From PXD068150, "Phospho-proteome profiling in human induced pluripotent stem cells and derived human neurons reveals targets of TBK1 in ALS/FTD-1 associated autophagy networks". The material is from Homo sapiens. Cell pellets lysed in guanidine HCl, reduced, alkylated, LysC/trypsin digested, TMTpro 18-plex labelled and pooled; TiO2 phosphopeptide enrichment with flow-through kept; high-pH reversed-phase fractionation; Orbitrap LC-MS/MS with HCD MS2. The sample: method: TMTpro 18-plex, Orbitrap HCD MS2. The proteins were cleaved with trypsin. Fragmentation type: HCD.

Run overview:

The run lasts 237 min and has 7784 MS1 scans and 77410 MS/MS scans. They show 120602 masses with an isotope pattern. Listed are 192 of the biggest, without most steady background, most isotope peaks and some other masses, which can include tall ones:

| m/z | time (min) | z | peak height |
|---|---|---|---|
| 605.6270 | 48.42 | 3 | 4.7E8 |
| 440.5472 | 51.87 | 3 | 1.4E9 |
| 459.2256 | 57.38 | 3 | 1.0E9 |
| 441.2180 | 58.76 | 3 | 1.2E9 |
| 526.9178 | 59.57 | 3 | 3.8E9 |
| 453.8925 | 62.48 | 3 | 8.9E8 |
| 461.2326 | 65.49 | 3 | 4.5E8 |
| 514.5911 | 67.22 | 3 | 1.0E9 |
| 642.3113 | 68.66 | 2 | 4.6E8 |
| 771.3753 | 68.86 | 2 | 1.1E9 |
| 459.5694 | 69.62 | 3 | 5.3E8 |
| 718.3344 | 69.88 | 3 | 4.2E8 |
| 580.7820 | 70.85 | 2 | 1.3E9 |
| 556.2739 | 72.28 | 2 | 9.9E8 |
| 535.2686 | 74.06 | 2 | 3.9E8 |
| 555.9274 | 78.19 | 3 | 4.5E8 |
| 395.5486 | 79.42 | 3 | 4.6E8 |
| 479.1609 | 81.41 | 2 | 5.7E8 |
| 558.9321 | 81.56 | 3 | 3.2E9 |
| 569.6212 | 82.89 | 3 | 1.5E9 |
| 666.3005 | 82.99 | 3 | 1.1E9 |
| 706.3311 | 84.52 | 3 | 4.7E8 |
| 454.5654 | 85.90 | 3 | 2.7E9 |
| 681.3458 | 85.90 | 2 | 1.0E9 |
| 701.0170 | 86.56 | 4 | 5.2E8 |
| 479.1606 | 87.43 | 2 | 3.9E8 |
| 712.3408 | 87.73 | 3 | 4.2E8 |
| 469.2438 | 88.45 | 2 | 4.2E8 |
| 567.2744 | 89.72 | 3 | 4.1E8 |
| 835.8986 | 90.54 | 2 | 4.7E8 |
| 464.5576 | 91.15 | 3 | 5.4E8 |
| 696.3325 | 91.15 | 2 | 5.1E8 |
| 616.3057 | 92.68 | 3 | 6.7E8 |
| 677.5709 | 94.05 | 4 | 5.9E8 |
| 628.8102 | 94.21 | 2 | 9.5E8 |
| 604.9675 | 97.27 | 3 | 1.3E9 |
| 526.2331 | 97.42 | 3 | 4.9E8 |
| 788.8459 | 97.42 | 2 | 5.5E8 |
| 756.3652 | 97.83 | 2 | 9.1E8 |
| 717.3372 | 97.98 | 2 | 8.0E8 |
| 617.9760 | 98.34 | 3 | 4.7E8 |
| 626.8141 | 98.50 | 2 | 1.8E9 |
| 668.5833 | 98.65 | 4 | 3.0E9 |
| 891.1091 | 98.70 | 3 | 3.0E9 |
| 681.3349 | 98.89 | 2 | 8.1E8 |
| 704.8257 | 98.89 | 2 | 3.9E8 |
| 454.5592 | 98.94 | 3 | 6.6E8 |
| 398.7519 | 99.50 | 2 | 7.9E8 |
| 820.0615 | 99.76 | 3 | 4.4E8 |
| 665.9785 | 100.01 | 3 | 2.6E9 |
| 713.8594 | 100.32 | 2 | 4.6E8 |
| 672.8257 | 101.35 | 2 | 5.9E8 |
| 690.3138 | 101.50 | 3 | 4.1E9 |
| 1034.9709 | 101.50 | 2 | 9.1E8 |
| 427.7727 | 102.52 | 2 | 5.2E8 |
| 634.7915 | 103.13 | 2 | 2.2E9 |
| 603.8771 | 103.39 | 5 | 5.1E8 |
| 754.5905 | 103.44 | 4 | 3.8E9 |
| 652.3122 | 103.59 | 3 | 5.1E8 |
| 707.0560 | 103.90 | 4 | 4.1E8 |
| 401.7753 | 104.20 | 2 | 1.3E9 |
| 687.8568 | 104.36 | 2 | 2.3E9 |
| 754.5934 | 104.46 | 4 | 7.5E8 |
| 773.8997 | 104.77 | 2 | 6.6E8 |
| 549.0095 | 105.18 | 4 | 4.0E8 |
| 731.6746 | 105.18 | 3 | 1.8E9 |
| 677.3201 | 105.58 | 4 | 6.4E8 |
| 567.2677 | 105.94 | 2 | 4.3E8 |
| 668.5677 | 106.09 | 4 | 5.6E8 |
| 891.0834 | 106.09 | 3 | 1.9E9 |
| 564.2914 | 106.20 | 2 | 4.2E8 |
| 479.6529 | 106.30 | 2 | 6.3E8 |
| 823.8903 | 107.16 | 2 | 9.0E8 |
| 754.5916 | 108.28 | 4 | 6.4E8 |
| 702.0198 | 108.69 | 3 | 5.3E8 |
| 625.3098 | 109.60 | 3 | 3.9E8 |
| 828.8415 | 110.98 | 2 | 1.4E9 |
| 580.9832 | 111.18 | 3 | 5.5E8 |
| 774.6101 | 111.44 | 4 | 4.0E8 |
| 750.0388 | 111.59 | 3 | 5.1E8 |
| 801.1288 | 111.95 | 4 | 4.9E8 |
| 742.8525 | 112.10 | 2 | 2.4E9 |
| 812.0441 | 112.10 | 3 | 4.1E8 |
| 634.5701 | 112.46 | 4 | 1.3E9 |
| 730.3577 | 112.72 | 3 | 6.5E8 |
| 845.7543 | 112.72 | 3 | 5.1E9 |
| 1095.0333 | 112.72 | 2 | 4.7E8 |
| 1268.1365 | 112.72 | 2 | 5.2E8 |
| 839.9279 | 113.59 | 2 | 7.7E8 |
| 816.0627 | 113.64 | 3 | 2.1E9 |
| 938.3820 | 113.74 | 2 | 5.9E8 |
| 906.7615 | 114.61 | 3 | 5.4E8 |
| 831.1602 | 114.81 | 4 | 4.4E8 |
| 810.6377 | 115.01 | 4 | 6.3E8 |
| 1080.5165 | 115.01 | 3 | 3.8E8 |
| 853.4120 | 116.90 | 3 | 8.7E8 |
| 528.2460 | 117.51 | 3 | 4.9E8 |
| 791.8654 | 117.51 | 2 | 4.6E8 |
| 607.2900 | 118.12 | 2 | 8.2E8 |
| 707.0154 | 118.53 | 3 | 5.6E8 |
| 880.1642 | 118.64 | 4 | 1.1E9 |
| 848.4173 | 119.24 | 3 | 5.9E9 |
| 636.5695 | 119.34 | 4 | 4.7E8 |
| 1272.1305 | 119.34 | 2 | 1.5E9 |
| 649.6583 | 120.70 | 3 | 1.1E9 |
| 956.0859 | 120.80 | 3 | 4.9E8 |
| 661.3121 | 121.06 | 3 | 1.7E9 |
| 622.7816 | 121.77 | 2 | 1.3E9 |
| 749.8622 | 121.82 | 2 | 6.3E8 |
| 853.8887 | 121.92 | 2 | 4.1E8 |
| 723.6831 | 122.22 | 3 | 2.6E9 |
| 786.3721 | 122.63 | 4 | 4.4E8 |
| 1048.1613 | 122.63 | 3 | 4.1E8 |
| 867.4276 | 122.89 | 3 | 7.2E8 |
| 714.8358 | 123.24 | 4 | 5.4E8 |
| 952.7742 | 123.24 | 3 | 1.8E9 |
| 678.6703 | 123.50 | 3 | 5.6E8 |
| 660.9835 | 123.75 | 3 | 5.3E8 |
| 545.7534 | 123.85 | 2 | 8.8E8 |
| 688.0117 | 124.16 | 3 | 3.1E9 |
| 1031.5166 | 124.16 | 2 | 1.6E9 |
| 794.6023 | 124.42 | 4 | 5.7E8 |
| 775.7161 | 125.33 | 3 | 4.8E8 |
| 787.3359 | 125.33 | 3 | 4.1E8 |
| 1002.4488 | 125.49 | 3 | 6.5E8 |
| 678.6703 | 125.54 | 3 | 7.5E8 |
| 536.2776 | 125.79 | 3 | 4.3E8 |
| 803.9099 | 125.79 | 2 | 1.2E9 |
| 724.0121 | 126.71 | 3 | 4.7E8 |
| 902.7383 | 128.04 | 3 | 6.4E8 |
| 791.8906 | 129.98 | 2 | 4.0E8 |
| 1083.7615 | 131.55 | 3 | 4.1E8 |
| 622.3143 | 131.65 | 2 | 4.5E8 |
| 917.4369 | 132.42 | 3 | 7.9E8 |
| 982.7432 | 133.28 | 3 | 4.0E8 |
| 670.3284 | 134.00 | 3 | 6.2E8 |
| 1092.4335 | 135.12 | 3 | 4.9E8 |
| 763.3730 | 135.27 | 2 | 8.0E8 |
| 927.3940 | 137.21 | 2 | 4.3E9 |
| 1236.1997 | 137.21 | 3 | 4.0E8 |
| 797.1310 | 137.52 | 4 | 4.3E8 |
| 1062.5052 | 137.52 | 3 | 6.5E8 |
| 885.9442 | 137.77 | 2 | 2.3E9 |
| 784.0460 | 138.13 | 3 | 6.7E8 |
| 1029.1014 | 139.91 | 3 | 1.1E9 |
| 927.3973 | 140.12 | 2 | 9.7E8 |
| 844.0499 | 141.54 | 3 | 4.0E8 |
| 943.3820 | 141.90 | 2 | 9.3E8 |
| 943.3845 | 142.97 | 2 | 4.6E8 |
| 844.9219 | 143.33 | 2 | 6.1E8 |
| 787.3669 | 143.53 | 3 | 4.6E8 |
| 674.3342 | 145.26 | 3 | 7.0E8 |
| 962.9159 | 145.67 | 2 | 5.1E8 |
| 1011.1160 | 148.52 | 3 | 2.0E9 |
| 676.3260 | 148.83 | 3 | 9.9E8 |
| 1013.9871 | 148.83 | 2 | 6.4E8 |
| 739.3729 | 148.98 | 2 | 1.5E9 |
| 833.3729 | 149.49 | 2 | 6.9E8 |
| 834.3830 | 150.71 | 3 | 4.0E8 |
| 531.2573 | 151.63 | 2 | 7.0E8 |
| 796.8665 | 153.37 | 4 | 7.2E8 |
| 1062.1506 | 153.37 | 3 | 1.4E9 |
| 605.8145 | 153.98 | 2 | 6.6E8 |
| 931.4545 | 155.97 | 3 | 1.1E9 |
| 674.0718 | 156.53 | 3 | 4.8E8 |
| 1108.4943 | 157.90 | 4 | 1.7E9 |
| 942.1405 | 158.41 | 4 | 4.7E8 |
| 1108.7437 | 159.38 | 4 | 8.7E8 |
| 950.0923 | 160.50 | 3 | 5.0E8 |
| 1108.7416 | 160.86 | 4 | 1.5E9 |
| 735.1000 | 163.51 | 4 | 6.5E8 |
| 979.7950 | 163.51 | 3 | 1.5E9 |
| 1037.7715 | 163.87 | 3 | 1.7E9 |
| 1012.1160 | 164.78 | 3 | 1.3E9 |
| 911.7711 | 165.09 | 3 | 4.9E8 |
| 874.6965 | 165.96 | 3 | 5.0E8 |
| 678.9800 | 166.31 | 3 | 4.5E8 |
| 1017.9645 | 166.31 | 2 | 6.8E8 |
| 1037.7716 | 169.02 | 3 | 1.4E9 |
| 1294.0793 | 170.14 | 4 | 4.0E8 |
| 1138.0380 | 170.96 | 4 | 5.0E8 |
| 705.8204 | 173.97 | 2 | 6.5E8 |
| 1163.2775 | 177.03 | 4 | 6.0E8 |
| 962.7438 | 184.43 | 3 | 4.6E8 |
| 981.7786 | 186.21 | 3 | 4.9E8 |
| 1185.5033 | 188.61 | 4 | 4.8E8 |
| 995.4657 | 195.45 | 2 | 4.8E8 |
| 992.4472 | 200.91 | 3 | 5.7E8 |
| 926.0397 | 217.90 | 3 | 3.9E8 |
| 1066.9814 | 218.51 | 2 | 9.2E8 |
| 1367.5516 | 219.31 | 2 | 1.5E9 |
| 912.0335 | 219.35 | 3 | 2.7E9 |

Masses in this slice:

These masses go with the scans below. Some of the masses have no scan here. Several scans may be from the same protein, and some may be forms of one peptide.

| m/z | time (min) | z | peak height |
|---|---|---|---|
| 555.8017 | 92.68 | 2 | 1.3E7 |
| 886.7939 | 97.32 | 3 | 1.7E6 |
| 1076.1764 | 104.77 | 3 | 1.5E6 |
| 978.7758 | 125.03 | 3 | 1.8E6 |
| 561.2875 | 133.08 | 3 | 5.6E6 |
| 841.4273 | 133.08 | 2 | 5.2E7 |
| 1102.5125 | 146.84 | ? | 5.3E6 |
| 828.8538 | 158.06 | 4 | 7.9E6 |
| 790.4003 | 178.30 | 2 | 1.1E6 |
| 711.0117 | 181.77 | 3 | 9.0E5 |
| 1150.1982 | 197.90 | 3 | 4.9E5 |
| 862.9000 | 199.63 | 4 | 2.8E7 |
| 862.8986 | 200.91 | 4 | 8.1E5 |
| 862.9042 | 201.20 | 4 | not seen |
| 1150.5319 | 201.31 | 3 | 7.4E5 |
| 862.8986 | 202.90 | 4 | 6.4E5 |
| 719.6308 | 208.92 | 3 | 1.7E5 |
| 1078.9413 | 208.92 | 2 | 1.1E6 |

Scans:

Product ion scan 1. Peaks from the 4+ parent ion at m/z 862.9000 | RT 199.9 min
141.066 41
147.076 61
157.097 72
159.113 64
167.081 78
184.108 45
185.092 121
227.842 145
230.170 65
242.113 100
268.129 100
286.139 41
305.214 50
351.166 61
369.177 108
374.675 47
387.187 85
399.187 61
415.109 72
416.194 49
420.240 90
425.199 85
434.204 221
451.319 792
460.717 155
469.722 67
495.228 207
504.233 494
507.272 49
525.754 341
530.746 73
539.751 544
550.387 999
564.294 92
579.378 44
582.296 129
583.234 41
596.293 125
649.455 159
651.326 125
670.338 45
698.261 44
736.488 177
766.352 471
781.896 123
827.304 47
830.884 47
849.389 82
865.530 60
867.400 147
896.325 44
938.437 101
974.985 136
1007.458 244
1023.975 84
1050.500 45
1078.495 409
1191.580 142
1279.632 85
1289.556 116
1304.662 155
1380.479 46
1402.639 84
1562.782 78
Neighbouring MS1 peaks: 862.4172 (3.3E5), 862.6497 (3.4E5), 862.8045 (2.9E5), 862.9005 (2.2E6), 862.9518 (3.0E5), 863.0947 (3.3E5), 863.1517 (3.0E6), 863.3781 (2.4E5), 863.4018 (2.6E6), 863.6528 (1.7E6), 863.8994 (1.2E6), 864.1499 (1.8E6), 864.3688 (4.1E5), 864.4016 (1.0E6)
Peak assignments:
m/z 451.32: y1
m/z 550.39: y2
m/z 649.46: y3
m/z 736.49: y4
m/z 865.53: y5
m/z 830.88: y12 2+
m/z 1023.98: y16 2+
m/z 420.24: b1
m/z 507.27: b2
m/z 564.29: b3
m/z 651.33: b4
m/z 766.35: b5
m/z 867.40: b6
m/z 938.44: b7
m/z 1289.56: b10
m/z 1402.64: b11
m/z 1279.63: y9-H3PO4
m/z 1562.78: y12-H3PO4
m/z 781.90: y12-H3PO4 2+
m/z 974.99: y16-H3PO4 2+
m/z 849.39: b6-H2O
m/z 1007.46: b8-H3PO4
m/z 1078.50: b9-H3PO4
m/z 1191.58: b10-H3PO4
m/z 1304.66: b11-H3PO4
m/z 157.10: int(PS-CO)
m/z 167.08: int(PS-H2O)
m/z 185.09: int(PS)
m/z 268.13: int(PST-H2O)
m/z 286.14: int(PST)
m/z 387.19: int(PSTT)
m/z 399.19: int(PSVD)
m/z 305.21: tag ion
ID: [+304.2071]-DSGSDTAS[+79.9663]AIIPSTTPSVDS[+79.9663]DDESVVK[+304.2071] [fair, 70%]; [+304.2071]-DSGSDTAS[+79.9663]AIIPSTTPS[+79.9663]VDSDDESVVK[+304.2071] [speculative, 30%]
Too few site-determining ions to place the modification firmly.
Source protein: Rab11 family-interacting protein 1 (RAB11FIP1, Q6WKZ4)

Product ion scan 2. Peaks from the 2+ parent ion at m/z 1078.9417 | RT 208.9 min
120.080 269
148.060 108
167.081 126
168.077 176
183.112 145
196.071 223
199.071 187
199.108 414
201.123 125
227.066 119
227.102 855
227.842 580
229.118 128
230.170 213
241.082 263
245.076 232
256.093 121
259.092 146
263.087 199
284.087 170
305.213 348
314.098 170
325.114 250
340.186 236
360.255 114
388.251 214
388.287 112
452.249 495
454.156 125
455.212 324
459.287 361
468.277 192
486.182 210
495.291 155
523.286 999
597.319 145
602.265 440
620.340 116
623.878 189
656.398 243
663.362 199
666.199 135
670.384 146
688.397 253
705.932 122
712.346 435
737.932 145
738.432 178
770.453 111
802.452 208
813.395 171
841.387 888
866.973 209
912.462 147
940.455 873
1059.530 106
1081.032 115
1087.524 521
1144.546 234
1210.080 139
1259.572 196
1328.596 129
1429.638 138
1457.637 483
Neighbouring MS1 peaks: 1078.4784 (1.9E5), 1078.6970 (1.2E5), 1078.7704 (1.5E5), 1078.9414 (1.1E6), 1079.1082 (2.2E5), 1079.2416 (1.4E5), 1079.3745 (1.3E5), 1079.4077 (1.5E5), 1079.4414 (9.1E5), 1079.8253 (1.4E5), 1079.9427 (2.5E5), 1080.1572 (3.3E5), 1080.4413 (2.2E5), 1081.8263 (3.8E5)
Peak assignments:
m/z 148.06: y1
m/z 263.09: y2
m/z 602.27: y5
m/z 468.28: b1
m/z 597.32: b2
m/z 712.35: b3
m/z 841.39: b4
m/z 940.46: b5
m/z 1087.52: b6
m/z 1144.55: b7
m/z 1259.57: b8
m/z 245.08: y2-H2O
m/z 1328.60: b9-H3PO4
m/z 1457.64: b10-H3PO4
m/z 813.40: a4
m/z 912.46: a5
m/z 1059.53: a6
m/z 340.19: int(PEL)
m/z 455.21: int(PELD)
m/z 120.08: imm. F
m/z 305.21: tag ion
ID: [+304.2071]-YEDEVFGDS[+79.9663]EPELDE [firm, 99%]
Source protein: Ras GTPase-activating protein-binding protein 2 (G3BP2, Q9UN86)

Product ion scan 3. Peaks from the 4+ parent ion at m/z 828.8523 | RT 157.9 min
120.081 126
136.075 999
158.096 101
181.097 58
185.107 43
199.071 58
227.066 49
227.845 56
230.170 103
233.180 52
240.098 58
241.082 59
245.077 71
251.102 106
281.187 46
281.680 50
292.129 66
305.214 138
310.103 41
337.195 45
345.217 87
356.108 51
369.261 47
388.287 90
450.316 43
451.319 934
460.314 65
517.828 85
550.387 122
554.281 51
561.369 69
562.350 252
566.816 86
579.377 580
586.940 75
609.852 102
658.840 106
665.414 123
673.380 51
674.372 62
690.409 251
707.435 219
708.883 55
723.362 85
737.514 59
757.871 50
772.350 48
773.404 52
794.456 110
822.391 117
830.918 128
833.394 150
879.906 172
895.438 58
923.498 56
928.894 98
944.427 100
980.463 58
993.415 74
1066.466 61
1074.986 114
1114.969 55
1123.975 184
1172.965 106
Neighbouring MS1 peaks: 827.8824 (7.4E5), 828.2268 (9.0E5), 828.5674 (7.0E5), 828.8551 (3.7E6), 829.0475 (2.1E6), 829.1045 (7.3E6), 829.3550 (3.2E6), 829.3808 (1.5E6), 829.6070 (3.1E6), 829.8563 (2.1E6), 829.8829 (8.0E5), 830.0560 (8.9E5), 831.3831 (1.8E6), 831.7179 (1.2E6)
Peak assignments:
m/z 451.32: y1
m/z 579.38: y2
m/z 707.44: y3
m/z 737.51: b1
m/z 369.26: b1 2+
m/z 566.82: b4 2+
m/z 772.35: b7 2+
m/z 561.37: y2-H2O
m/z 562.35: y2-NH3
m/z 281.68: y2-NH3 2+
m/z 690.41: y3-NH3
m/z 460.31: b3-H3PO4 2+
m/z 517.83: b4-H3PO4 2+
m/z 658.84: b6-H3PO4 2+
m/z 723.36: b7-H3PO4 2+
m/z 928.89: b10-H3PO4 2+
m/z 993.42: b11-H3PO4 2+
m/z 1172.97: b14-H3PO4 2+
m/z 227.07: int(DE-H2O)
m/z 245.08: int(DE)
m/z 292.13: int(YQ)
m/z 136.08: imm. Y
m/z 305.21: tag ion
ID: [+304.2071]-K[+304.2071]S[+79.9663]LDS[+79.9663]DES[+79.9663]EDEEDDYQQK[+304.2071] [good, 95%]
Source protein: 28 kDa heat- and acid-stable phosphoprotein (PDAP1, Q13442)

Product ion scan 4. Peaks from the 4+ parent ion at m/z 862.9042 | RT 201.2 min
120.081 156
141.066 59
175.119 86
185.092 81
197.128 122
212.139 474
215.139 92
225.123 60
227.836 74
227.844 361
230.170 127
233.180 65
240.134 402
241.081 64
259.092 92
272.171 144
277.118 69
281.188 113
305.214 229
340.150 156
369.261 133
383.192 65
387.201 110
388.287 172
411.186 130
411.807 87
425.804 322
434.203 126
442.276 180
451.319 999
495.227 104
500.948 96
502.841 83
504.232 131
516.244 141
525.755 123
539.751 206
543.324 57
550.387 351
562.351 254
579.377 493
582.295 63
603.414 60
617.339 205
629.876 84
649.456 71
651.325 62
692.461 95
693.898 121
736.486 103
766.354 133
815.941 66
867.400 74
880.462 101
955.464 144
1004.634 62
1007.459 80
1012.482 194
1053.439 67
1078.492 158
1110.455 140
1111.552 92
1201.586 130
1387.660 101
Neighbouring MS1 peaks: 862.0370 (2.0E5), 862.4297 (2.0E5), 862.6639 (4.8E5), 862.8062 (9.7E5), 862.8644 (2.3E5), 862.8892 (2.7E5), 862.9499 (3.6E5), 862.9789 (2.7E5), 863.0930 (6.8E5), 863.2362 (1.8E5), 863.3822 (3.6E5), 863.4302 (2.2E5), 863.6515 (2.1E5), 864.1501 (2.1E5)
Peak assignments:
m/z 451.32: y1
m/z 550.39: y2
m/z 649.46: y3
m/z 736.49: y4
m/z 651.33: b4
m/z 766.35: b5
m/z 867.40: b6
m/z 1007.46: b8-H3PO4
m/z 1078.49: b9-H3PO4
m/z 305.21: tag ion
ID: [+304.2071]-DSGSDTAS[+79.9663]AIIPSTT[+79.9663]PSVDSDDESVVK[+304.2071] [speculative, 35%]; [+304.2071]-DSGSDTAS[+79.9663]AIIPS[+79.9663]TTPSVDSDDESVVK[+304.2071] [speculative, 20%]; [+304.2071]-DSGSDTAS[+79.9663]AIIPSTTPS[+79.9663]VDSDDESVVK[+304.2071] [speculative, 15%]; [+304.2071]-DSGSDTAS[+79.9663]AIIPSTTPSVDS[+79.9663]DDESVVK[+304.2071] [speculative, 10%]
Too few site-determining ions to place the modification firmly.
Source protein: Rab11 family-interacting protein 1 (RAB11FIP1, Q6WKZ4), if the peptide is right

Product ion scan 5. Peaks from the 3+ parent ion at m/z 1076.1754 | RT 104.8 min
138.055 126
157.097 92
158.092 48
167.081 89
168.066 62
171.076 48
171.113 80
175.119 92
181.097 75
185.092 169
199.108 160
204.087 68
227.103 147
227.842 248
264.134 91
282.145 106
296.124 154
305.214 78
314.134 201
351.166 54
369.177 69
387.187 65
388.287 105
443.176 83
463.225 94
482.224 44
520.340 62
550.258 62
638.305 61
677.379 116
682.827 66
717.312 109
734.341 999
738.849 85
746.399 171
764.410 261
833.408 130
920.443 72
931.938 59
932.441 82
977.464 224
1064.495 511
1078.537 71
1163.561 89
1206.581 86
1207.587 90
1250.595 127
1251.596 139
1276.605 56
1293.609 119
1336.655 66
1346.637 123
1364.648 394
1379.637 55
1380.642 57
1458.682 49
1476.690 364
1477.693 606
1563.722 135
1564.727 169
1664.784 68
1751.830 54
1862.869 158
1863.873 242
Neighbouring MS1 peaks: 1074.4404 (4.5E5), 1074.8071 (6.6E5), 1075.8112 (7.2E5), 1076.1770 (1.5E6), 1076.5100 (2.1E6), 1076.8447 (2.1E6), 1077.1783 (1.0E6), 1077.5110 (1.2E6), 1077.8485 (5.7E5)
Peak assignments:
m/z 175.12: y1
m/z 463.23: y5
m/z 550.26: y6
m/z 734.34: y8
m/z 833.41: y9
m/z 920.44: y10
m/z 977.46: y11
m/z 1064.50: y12
m/z 1163.56: y13
m/z 1250.60: y14
m/z 1379.64: y15
m/z 1476.69: y16
m/z 738.85: y16 2+
m/z 1563.72: y17
m/z 1664.78: y18
m/z 1862.87: y20
m/z 931.94: y20 2+
m/z 677.38: b3
m/z 764.41: b4
m/z 1206.58: b8
m/z 1293.61: b9
m/z 1364.65: b10
m/z 682.83: b10 2+
m/z 158.09: y1-NH3
m/z 717.31: y8-NH3
m/z 1458.68: y16-H2O
m/z 746.40: b4-H2O
m/z 638.31: b9-H2O 2+
m/z 1346.64: b10-H2O
m/z 1336.66: a10
m/z 157.10: int(SP-CO)
m/z 167.08: int(SP-H2O)
m/z 171.11: int(PT-CO)
m/z 181.10: int(PT-H2O)
m/z 185.09: int(SP)
m/z 199.11: int(PT)
m/z 227.10: int(PE)
m/z 296.12: int(PSE-H2O)
m/z 314.13: int(PSE)
m/z 387.19: int(PTTS)
m/z 443.18: int(PSEE)
m/z 520.34: int(K[+304.2071]S)
m/z 305.21: tag ion
m/z 932.44: y20 2+ 13C
m/z 1207.59: b8 13C
m/z 1251.60: y14 13C
m/z 1380.64: y15 13C
m/z 1477.69: y16 13C
m/z 1564.73: y17 13C
m/z 1863.87: y20 13C
ID: EDK[+304.2071]SPSEESAPTTSPESVSGSVPSSGSSGR [firm, 99%]
Source protein: UV excision repair protein RAD23 homolog A (RAD23A, P54725)

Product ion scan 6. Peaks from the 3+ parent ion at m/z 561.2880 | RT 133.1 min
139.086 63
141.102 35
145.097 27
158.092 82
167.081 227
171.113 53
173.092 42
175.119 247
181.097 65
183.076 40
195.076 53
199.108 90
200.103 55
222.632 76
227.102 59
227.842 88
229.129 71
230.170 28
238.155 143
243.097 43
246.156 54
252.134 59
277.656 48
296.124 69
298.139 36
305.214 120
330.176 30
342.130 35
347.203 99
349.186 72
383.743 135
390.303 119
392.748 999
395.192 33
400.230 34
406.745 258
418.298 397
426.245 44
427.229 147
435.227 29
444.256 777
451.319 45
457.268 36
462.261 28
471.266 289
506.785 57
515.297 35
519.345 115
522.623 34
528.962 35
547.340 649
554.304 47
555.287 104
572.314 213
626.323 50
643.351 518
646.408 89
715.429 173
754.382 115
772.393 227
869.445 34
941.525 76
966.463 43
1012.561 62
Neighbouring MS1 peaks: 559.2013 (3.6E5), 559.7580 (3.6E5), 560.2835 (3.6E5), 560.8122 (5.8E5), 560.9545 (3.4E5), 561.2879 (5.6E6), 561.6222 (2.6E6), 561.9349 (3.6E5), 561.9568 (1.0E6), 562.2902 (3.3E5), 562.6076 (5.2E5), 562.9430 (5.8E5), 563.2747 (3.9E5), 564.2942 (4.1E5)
Peak assignments:
m/z 175.12: y1
m/z 246.16: y2
m/z 347.20: y3
m/z 444.26: y4
m/z 222.63: y4 2+
m/z 572.31: y5
m/z 643.35: y6
m/z 772.39: y7
m/z 869.45: y8
m/z 435.23: y8 2+
m/z 418.30: b1
m/z 547.34: b2
m/z 646.41: b3
m/z 158.09: y1-NH3
m/z 229.13: y2-NH3
m/z 330.18: y3-NH3
m/z 426.25: y4-H2O
m/z 427.23: y4-NH3
m/z 554.30: y5-H2O
m/z 277.66: y5-H2O 2+
m/z 626.32: y6-NH3
m/z 754.38: y7-H2O
m/z 715.43: b4-H3PO4
m/z 941.53: b6-H3PO4
m/z 1012.56: b7-H3PO4
m/z 390.30: a1
m/z 519.35: a2
m/z 555.29: p-H2O 3+
m/z 145.10: int(TA-CO)
m/z 171.11: int(PT-CO)
m/z 173.09: int(TA)
m/z 181.10: int(PT-H2O)
m/z 199.11: int(PT)
m/z 200.10: int(AQ)
m/z 227.10: int(PE)
m/z 298.14: int(PEA)
m/z 305.21: tag ion
ID: [+304.2071]-LEVS[+79.9663]PEAQPTAR [firm, 99%]
Source protein: Rab11 family-interacting protein 1 (RAB11FIP1, Q6WKZ4)

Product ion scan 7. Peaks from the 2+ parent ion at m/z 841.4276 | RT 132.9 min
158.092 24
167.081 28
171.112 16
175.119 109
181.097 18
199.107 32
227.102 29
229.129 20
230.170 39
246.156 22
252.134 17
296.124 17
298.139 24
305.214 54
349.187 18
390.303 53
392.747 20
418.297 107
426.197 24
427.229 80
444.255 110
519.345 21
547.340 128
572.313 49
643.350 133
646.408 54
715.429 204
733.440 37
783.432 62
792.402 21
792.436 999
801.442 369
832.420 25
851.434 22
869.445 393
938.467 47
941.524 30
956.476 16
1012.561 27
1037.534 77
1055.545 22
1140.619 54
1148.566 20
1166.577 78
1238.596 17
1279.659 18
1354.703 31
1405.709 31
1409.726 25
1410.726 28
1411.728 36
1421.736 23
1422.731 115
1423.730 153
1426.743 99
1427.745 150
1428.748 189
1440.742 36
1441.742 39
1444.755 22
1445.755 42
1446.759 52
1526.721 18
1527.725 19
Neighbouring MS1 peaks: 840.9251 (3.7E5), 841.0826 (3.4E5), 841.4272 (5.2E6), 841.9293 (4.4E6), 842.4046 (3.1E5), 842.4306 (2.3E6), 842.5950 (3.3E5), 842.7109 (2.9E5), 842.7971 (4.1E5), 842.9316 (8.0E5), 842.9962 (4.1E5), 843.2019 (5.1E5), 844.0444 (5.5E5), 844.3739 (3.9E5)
Same neutral mass as scan 6, in a different charge state and at about the same time. Recurring here: scan 6's b2, b3, y1, y2, y4, y5, y6 and y8.
Peak assignments:
m/z 175.12: y1
m/z 246.16: y2
m/z 444.26: y4
m/z 572.31: y5
m/z 643.35: y6
m/z 869.45: y8
m/z 418.30: b1
m/z 547.34: b2
m/z 646.41: b3
m/z 1238.60: b8
m/z 158.09: y1-NH3
m/z 229.13: y2-NH3
m/z 427.23: y4-NH3
m/z 851.43: y8-H2O
m/z 938.47: y9-H3PO4
m/z 1037.53: y10-H3PO4
m/z 1166.58: y11-H3PO4
m/z 715.43: b4-H3PO4
m/z 941.52: b6-H3PO4
m/z 1012.56: b7-H3PO4
m/z 1140.62: b8-H3PO4
m/z 390.30: a1
m/z 519.35: a2
m/z 792.44: p-H3PO4 2+
m/z 832.42: p-H2O 2+
m/z 171.11: int(PT-CO)
m/z 181.10: int(PT-H2O)
m/z 199.11: int(PT)
m/z 227.10: int(PE)
m/z 298.14: int(PEA)
m/z 426.20: int(PEAQ)
m/z 305.21: tag ion
ID: [+304.2071]-LEVS[+79.9663]PEAQPTAR [firm, 99%]
Source protein: Rab11 family-interacting protein 1 (RAB11FIP1, Q6WKZ4)

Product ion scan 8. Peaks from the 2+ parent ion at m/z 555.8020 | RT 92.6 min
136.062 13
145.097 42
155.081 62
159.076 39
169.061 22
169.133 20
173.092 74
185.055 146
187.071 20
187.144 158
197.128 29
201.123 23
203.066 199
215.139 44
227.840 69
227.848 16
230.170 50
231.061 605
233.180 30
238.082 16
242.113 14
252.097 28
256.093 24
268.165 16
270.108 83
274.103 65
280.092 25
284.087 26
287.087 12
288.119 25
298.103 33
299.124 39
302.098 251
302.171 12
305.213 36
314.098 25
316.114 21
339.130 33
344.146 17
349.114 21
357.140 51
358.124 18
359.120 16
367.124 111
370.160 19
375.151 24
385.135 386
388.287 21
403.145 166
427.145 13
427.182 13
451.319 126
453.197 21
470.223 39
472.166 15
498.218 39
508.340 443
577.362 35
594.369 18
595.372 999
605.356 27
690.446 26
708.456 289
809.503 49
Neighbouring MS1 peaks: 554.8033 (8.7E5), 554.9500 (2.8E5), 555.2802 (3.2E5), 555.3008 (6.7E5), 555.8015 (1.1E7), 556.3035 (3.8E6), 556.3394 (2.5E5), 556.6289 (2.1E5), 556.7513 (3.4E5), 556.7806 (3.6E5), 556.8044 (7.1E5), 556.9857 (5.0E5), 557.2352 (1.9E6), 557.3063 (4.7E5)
Peak assignments:
m/z 451.32: y1
m/z 508.34: y2
m/z 595.37: y3
m/z 708.46: y4
m/z 809.50: y5
m/z 231.06: b2
m/z 302.10: b3
m/z 403.15: b4
m/z 577.36: y3-H2O
m/z 690.45: y4-H2O
m/z 284.09: b3-H2O
m/z 385.14: b4-H2O
m/z 498.22: b5-H2O
m/z 203.07: a2
m/z 274.10: a3
m/z 375.15: a4
m/z 145.10: int(AT-CO)
m/z 155.08: int(AT-H2O)
m/z 159.08: int(DA-CO)
m/z 173.09: int(AT)
m/z 187.07: int(DA)
m/z 187.14: int(TL-CO)
m/z 197.13: int(TL-H2O)
m/z 201.12: int(LS)
m/z 215.14: int(TL)
m/z 270.11: int(DAT-H2O)
m/z 288.12: int(DAT)
m/z 302.17: int(TLS)
m/z 305.21: tag ion
ID: DDATLSGK[+304.2071] [firm, 99%]
Source protein: 28 kDa heat- and acid-stable phosphoprotein (PDAP1, Q13442)

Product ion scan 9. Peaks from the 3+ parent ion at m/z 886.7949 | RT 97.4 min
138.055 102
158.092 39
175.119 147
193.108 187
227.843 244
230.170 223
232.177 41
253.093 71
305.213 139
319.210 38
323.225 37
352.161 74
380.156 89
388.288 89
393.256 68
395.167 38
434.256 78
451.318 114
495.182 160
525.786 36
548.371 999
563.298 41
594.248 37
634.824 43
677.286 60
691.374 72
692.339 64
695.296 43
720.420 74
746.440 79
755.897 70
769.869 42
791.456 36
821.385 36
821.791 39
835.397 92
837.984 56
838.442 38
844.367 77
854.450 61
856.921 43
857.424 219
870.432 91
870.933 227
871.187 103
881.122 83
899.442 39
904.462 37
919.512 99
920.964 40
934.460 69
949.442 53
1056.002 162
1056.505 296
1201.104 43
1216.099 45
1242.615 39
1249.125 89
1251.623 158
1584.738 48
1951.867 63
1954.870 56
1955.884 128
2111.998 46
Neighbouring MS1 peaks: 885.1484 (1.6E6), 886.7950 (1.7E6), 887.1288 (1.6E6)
Peak assignments:
m/z 451.32: y1
m/z 548.37: y2
m/z 720.42: y4
m/z 791.46: y5
m/z 919.51: y7
m/z 434.26: b1
m/z 563.30: b2
m/z 692.34: b3
m/z 821.39: b4
m/z 949.44: b5
m/z 691.37: b6 2+
m/z 755.90: b7 2+
m/z 870.43: b10 2+
m/z 934.46: b12 2+
m/z 1056.00: b15 2+
m/z 881.12: p-NH3 3+
m/z 305.21: tag ion
m/z 1056.51: b15 2+ 13C
ID: [+304.2071]-EEEEQK[+304.2071]EGGDGAAGDPK[+304.2071] [firm, 99%]
Source protein: 28 kDa heat- and acid-stable phosphoprotein (PDAP1, Q13442)

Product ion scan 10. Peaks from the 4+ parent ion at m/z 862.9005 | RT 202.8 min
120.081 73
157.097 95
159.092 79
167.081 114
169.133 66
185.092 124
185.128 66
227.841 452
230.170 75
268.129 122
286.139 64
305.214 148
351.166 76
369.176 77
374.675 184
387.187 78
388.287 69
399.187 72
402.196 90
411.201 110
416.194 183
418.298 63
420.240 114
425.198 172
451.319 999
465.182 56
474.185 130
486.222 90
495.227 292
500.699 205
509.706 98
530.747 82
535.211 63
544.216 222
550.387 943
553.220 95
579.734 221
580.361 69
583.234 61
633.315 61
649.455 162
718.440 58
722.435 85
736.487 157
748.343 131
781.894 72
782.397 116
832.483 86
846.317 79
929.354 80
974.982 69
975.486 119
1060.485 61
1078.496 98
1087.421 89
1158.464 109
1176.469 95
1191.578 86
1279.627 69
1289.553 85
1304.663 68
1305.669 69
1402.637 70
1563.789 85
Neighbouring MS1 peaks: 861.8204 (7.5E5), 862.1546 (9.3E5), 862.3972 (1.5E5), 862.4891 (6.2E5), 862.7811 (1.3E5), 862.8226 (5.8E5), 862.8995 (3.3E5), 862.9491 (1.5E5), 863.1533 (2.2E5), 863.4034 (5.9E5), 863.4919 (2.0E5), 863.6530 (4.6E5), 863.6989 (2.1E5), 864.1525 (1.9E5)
Peak assignments:
m/z 451.32: y1
m/z 550.39: y2
m/z 649.46: y3
m/z 736.49: y4
m/z 420.24: b1
m/z 846.32: b5
m/z 1176.47: b9
m/z 1289.55: b10
m/z 1402.64: b11
m/z 1279.63: y9-H3PO4
m/z 781.89: y12-H3PO4 2+
m/z 974.98: y16-H3PO4 2+
m/z 633.32: b4-H3PO4
m/z 748.34: b5-H3PO4
m/z 929.35: b6-H2O
m/z 1087.42: b8-H2O
m/z 1078.50: b9-H3PO4
m/z 1158.46: b9-H2O
m/z 1191.58: b10-H3PO4
m/z 1304.66: b11-H3PO4
m/z 157.10: int(PS-CO)
m/z 167.08: int(PS-H2O)
m/z 185.09: int(PS)
m/z 185.13: int(AI)
m/z 268.13: int(PST-H2O)
m/z 286.14: int(PST)
m/z 387.19: int(PSTT)
m/z 399.19: int(PSVD)
m/z 305.21: tag ion
m/z 782.40: y12-H3PO4 2+ 13C
m/z 975.49: y16-H3PO4 2+ 13C
m/z 1305.67: b11-H3PO4 13C
ID: [+304.2071]-DSGS[+79.9663]DTASAIIPSTTPSVDS[+79.9663]DDESVVK[+304.2071] [speculative, 30%]; [+304.2071]-DS[+79.9663]GSDTASAIIPSTTPSVDS[+79.9663]DDESVVK[+304.2071] [speculative, 25%]; [+304.2071]-DSGS[+79.9663]DTASAIIPSTTPS[+79.9663]VDSDDESVVK[+304.2071] [speculative, 10%]; [+304.2071]-DS[+79.9663]GSDTASAIIPSTTPS[+79.9663]VDSDDESVVK[+304.2071] [speculative, 10%]
Too few site-determining ions to place the modification firmly.
Source protein: Rab11 family-interacting protein 1 (RAB11FIP1, Q6WKZ4), if the peptide is right

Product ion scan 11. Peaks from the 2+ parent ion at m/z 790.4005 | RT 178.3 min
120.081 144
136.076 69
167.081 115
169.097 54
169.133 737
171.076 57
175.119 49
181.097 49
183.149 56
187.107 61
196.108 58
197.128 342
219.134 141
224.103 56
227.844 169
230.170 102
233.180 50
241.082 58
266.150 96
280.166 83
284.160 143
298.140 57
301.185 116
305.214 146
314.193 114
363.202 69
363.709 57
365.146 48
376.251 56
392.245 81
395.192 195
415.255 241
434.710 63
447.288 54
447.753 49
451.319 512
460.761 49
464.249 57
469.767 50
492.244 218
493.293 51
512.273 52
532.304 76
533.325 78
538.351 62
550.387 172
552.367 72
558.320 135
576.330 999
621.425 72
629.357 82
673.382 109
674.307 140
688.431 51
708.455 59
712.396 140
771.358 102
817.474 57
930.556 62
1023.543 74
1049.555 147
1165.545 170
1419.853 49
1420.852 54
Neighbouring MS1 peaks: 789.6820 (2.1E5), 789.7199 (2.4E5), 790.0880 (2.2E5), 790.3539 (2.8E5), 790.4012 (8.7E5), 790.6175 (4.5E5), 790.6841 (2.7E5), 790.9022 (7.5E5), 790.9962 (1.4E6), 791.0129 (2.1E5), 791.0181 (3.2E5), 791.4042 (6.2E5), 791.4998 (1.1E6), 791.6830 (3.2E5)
Peak assignments:
m/z 219.13: y2
m/z 415.26: y4
m/z 392.25: b1
m/z 493.29: b2
m/z 674.31: b3
m/z 771.36: b4
m/z 1165.55: b8
m/z 576.33: b3-H3PO4
m/z 673.38: b4-H3PO4
m/z 266.15: int(PPA)
m/z 284.16: int(PVS)
m/z 298.14: int(PAE)
m/z 363.20: int(PPPA)
m/z 395.19: int(PPAE)
m/z 492.24: int(PPPAE)
m/z 305.21: tag ion
ID: [+304.2071]-STT[+79.9663]PPPAEPVSL [firm, 98%]
Source protein: Ras GTPase-activating protein-binding protein 2 (G3BP2, Q9UN86)

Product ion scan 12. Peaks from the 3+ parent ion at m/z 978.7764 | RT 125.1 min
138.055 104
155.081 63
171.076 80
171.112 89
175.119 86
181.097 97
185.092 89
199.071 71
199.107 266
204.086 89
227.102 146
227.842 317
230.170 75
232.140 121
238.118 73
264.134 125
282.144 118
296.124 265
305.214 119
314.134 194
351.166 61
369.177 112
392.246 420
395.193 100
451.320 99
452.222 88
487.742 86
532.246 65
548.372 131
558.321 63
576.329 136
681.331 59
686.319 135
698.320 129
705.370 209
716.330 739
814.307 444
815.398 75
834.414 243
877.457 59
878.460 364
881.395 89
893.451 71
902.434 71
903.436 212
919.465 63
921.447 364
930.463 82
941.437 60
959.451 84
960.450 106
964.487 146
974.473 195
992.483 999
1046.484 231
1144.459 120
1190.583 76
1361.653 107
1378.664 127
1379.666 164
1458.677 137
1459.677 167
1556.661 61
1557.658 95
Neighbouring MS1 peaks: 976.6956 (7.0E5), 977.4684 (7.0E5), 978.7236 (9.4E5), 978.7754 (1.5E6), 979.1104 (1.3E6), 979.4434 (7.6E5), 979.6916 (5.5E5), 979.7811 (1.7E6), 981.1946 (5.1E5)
Peak assignments:
m/z 175.12: y1
m/z 232.14: y2
m/z 814.31: y8
m/z 1144.46: y12
m/z 1556.66: y16
m/z 392.25: b1
m/z 576.33: b3
m/z 705.37: b4
m/z 834.41: b5
m/z 921.45: b6
m/z 992.48: b7
m/z 1190.58: b9
m/z 1378.66: b11
m/z 532.25: y6-H3PO4
m/z 716.33: y8-H3PO4
m/z 815.40: y9-H3PO4
m/z 902.43: y10-H3PO4
m/z 959.45: y11-H3PO4
m/z 1046.48: y12-H3PO4
m/z 1458.68: y16-H3PO4
m/z 558.32: b3-H2O
m/z 903.44: b6-H2O
m/z 974.47: b7-H2O
m/z 893.45: a6
m/z 964.49: a7
m/z 171.11: int(PT-CO)
m/z 181.10: int(PT-H2O)
m/z 185.09: int(PS)
m/z 199.11: int(PT)
m/z 227.10: int(PE)
m/z 296.12: int(PSE-H2O)
m/z 314.13: int(PSE)
m/z 305.21: tag ion
m/z 1379.67: b11 13C
m/z 1459.68: y16-H3PO4 13C
m/z 1557.66: y16 13C
ID: [+304.2071]-SPSEESAPTTSPESVSGSVPSSGSS[+79.9663]GR [tentative, 40%]; [+304.2071]-SPSEESAPTTSPESVSGSVPSS[+79.9663]GSSGR [speculative, 35%]; [+304.2071]-SPSEESAPTTSPESVSGSVPSSGS[+79.9663]SGR [speculative, 20%]
Too few site-determining ions to place the modification firmly.
Source protein: UV excision repair protein RAD23 homolog A (RAD23A, P54725)

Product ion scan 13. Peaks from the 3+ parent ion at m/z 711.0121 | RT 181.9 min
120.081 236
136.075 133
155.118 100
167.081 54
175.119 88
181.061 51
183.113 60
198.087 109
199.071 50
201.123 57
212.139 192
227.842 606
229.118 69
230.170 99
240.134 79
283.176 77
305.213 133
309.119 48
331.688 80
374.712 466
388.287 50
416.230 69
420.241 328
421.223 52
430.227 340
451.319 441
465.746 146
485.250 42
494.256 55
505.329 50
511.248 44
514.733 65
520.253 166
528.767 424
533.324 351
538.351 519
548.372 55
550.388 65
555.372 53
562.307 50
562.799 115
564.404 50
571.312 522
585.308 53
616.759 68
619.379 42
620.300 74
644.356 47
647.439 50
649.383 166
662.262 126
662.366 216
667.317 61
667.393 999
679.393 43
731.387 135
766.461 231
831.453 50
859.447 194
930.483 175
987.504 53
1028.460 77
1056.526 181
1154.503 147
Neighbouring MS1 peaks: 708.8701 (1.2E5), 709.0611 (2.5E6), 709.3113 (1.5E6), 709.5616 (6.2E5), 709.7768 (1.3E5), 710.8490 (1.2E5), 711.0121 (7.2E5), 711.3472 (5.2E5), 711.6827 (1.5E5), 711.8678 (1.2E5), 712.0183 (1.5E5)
Peak assignments:
m/z 451.32: y1
m/z 538.35: y2
m/z 667.39: y3
m/z 766.46: y4
m/z 420.24: b1
m/z 533.32: b2
m/z 662.37: b3
m/z 1028.46: b6
m/z 649.38: y3-H2O
m/z 644.36: b3-H2O
m/z 731.39: b4-H3PO4
m/z 859.45: b5-H3PO4
m/z 930.48: b6-H3PO4
m/z 987.50: b7-H3PO4
m/z 1154.50: b8-H3PO4
m/z 505.33: a2
m/z 201.12: int(VE-CO)
m/z 229.12: int(VE)
m/z 305.21: tag ion
ID: [+304.2071]-DLES[+79.9663]QAGS[+79.9663]LVESK[+304.2071] [firm, 99%]
Source protein: Rab11 family-interacting protein 1 (RAB11FIP1, Q6WKZ4)

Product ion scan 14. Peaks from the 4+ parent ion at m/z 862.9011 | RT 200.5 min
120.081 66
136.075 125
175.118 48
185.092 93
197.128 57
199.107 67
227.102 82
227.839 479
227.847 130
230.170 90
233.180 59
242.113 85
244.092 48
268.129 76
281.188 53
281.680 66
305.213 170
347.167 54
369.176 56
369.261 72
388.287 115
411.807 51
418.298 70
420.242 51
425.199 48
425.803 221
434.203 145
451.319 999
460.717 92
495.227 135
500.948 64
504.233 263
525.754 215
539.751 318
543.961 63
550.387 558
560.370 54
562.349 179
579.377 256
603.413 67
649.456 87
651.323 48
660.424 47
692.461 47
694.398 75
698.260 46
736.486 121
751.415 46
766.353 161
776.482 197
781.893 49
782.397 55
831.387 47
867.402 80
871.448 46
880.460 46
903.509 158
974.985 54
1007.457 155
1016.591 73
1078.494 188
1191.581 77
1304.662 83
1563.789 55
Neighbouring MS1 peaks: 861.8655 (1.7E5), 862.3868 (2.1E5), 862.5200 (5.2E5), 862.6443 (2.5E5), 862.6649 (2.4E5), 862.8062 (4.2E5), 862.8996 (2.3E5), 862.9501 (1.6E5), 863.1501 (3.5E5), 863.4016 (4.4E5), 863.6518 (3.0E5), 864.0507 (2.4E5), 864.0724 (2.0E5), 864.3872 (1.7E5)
Peak assignments:
m/z 451.32: y1
m/z 550.39: y2
m/z 649.46: y3
m/z 736.49: y4
m/z 420.24: b1
m/z 651.32: b4
m/z 766.35: b5
m/z 867.40: b6
m/z 781.89: y12-H3PO4 2+
m/z 974.99: y16-H3PO4 2+
m/z 1007.46: b8-H3PO4
m/z 1078.49: b9-H3PO4
m/z 1191.58: b10-H3PO4
m/z 1304.66: b11-H3PO4
m/z 305.21: tag ion
m/z 782.40: y12-H3PO4 2+ 13C
ID: [+304.2071]-DSGSDTAS[+79.9663]AIIPSTTPS[+79.9663]VDSDDESVVK[+304.2071] [speculative, 35%]; [+304.2071]-DSGSDTAS[+79.9663]AIIPSTTPSVDS[+79.9663]DDESVVK[+304.2071] [speculative, 25%]; [+304.2071]-DSGSDTAS[+79.9663]AIIPSTT[+79.9663]PSVDSDDESVVK[+304.2071] [speculative, 15%]; [+304.2071]-DSGSDTAS[+79.9663]AIIPS[+79.9663]TTPSVDSDDESVVK[+304.2071] [speculative, 5%]
Too few site-determining ions to place the modification firmly.
Source protein: Rab11 family-interacting protein 1 (RAB11FIP1, Q6WKZ4), if the peptide is right

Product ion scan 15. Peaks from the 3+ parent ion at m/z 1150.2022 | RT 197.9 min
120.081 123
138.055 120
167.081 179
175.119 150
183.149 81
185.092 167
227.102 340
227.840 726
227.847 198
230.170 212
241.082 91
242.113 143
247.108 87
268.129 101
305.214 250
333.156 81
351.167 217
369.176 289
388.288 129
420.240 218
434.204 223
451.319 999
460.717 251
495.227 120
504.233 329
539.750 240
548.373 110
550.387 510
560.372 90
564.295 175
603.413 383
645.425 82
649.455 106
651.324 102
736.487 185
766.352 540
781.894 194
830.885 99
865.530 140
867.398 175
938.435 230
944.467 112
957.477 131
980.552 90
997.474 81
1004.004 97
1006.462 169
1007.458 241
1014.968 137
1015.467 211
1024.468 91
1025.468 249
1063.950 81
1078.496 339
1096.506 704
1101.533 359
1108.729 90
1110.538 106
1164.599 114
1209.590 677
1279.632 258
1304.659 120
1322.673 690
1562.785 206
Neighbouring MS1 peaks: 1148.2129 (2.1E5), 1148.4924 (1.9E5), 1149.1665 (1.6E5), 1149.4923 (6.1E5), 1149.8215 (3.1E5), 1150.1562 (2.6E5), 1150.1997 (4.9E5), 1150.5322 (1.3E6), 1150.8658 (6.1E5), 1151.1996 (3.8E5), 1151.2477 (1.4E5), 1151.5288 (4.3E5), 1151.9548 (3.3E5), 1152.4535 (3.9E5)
Peak assignments:
m/z 451.32: y1
m/z 550.39: y2
m/z 649.46: y3
m/z 736.49: y4
m/z 865.53: y5
m/z 980.55: y6
m/z 830.89: y12 2+
m/z 1063.95: y16 2+
m/z 420.24: b1
m/z 564.30: b3
m/z 651.32: b4
m/z 766.35: b5
m/z 867.40: b6
m/z 938.44: b7
m/z 1025.47: b8
m/z 1096.51: b9
m/z 1209.59: b10
m/z 1322.67: b11
m/z 1164.60: y8-H3PO4
m/z 1279.63: y9-H3PO4
m/z 1562.79: y12-H3PO4
m/z 781.89: y12-H3PO4 2+
m/z 1014.97: y16-H3PO4 2+
m/z 1007.46: b8-H2O
m/z 1078.50: b9-H2O
m/z 1304.66: b11-H2O
m/z 997.47: a8
m/z 167.08: int(PS-H2O)
m/z 185.09: int(PS)
m/z 305.21: tag ion
m/z 1015.47: y16-H3PO4 2+ 13C
ID: [+304.2071]-DSGSDTASAIIPSTT[+79.9663]PSVDS[+79.9663]DDESVVK[+304.2071] [tentative, 60%]; [+304.2071]-DSGSDTASAIIPS[+79.9663]TTPSVDS[+79.9663]DDESVVK[+304.2071] [speculative, 25%]; [+304.2071]-DSGSDTASAIIPST[+79.9663]TPSVDS[+79.9663]DDESVVK[+304.2071] [speculative, 10%]
Too few site-determining ions to place the modification firmly.
Source protein: Rab11 family-interacting protein 1 (RAB11FIP1, Q6WKZ4)

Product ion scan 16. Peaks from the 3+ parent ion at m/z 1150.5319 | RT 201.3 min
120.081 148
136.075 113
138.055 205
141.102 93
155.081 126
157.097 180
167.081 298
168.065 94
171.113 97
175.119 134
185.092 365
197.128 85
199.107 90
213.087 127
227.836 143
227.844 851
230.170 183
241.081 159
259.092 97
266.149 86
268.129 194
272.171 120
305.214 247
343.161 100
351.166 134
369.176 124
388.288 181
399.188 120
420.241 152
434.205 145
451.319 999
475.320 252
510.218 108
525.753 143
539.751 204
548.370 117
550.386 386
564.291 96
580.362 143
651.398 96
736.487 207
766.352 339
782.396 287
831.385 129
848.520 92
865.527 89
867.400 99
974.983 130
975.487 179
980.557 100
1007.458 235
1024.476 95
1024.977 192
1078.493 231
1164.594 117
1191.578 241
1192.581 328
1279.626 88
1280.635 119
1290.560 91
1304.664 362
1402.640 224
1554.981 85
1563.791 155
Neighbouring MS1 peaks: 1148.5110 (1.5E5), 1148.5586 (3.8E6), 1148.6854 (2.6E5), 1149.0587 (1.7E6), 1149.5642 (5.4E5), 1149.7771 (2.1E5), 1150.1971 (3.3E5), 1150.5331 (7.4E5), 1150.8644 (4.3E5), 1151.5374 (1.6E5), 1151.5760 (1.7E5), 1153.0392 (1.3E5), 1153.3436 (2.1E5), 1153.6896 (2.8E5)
Peak assignments:
m/z 451.32: y1
m/z 550.39: y2
m/z 736.49: y4
m/z 865.53: y5
m/z 980.56: y6
m/z 420.24: b1
m/z 564.29: b3
m/z 766.35: b5
m/z 867.40: b6
m/z 1402.64: b11
m/z 1164.59: y8-H3PO4
m/z 1279.63: y9-H3PO4
m/z 974.98: y16-H3PO4 2+
m/z 1007.46: b8-H3PO4
m/z 1078.49: b9-H3PO4
m/z 1191.58: b10-H3PO4
m/z 1304.66: b11-H3PO4
m/z 399.19: int(PSVD)
m/z 305.21: tag ion
m/z 975.49: y16-H3PO4 2+ 13C
m/z 1192.58: b10-H3PO4 13C
m/z 1280.64: y9-H3PO4 13C
ID: [+304.2071]-DSGSDTAS[+79.9663]AIIPSTTPSVDS[+79.9663]DDESVVK[+304.2071] at M+1 [fair, 75%]; [+304.2071]-DSGSDTAS[+79.9663]AIIPSTT[+79.9663]PSVDSDDESVVK[+304.2071] at M+1 [speculative, 10%]
Too few site-determining ions to place the modification firmly.
Source protein: Rab11 family-interacting protein 1 (RAB11FIP1, Q6WKZ4)

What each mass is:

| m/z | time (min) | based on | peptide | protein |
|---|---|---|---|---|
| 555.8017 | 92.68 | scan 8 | DDATLSGK[+304.2071] | PDAP1 |
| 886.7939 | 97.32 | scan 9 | [+304.2071]-EEEEQK[+304.2071]EGGDGAAGDPK[+304.2071] | PDAP1 |
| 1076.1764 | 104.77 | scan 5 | EDK[+304.2071]SPSEESAPTTSPESVSGSVPSSGSSGR | RAD23A |
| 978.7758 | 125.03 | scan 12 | [+304.2071]-SPSEESAPTTSPESVSGSVPSSGSS[+79.9663]GR (site uncertain) | RAD23A |
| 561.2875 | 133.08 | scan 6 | [+304.2071]-LEVS[+79.9663]PEAQPTAR | RAB11FIP1 |
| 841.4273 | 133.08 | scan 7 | [+304.2071]-LEVS[+79.9663]PEAQPTAR | RAB11FIP1 |
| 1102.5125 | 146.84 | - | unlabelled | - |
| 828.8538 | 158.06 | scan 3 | [+304.2071]-K[+304.2071]S[+79.9663]LDS[+79.9663]DES[+79.9663]EDEEDDYQQK[+304.2071] | PDAP1 |
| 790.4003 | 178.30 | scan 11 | [+304.2071]-STT[+79.9663]PPPAEPVSL | G3BP2 |
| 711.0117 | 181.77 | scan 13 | [+304.2071]-DLES[+79.9663]QAGS[+79.9663]LVESK[+304.2071] | RAB11FIP1 |
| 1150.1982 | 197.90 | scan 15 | [+304.2071]-DSGSDTASAIIPSTT[+79.9663]PSVDS[+79.9663]DDESVVK[+304.2071] (site uncertain) | RAB11FIP1 |
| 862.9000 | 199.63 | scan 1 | [+304.2071]-DSGSDTAS[+79.9663]AIIPSTTPSVDS[+79.9663]DDESVVK[+304.2071] (site uncertain) | RAB11FIP1 |
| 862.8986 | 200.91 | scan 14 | [+304.2071]-DSGSDTAS[+79.9663]AIIPSTTPS[+79.9663]VDSDDESVVK[+304.2071] (only a guess) | RAB11FIP1, if the peptide is right |
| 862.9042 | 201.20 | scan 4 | [+304.2071]-DSGSDTAS[+79.9663]AIIPSTT[+79.9663]PSVDSDDESVVK[+304.2071] (only a guess) | RAB11FIP1, if the peptide is right |
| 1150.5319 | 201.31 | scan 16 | [+304.2071]-DSGSDTAS[+79.9663]AIIPSTTPSVDS[+79.9663]DDESVVK[+304.2071] at M+1 (site uncertain) | RAB11FIP1 |
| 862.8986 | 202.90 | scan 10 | [+304.2071]-DSGS[+79.9663]DTASAIIPSTTPSVDS[+79.9663]DDESVVK[+304.2071] (only a guess) | RAB11FIP1, if the peptide is right |
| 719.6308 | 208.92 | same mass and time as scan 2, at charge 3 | [+304.2071]-YEDEVFGDS[+79.9663]EPELDE | G3BP2 |
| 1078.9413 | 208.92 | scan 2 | [+304.2071]-YEDEVFGDS[+79.9663]EPELDE | G3BP2 |

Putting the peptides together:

- Scans 1, 6, 7, 13, 15 and 16: 3 peptides of Rab11 family-interacting protein 1 (RAB11FIP1, Q6WKZ4). These scans cover residues 183-209, 542-553 and 751-763 of its 1283 residues. Scans 4, 10 and 14 may belong here too.
- Scans 2 and 11: 2 peptides of Ras GTPase-activating protein-binding protein 2 (G3BP2, Q9UN86). These scans cover residues 133-147 and 225-236 of its 482 residues.
- Scans 3, 8 and 9: 3 peptides of 28 kDa heat- and acid-stable phosphoprotein (PDAP1, Q13442). These scans cover residues 36-52, 56-73 and 165-172 of its 181 residues.
- Scans 5 and 12: 2 peptides of UV excision repair protein RAD23 homolog A (RAD23A, P54725). These scans cover residues 120-149 of its 363 residues.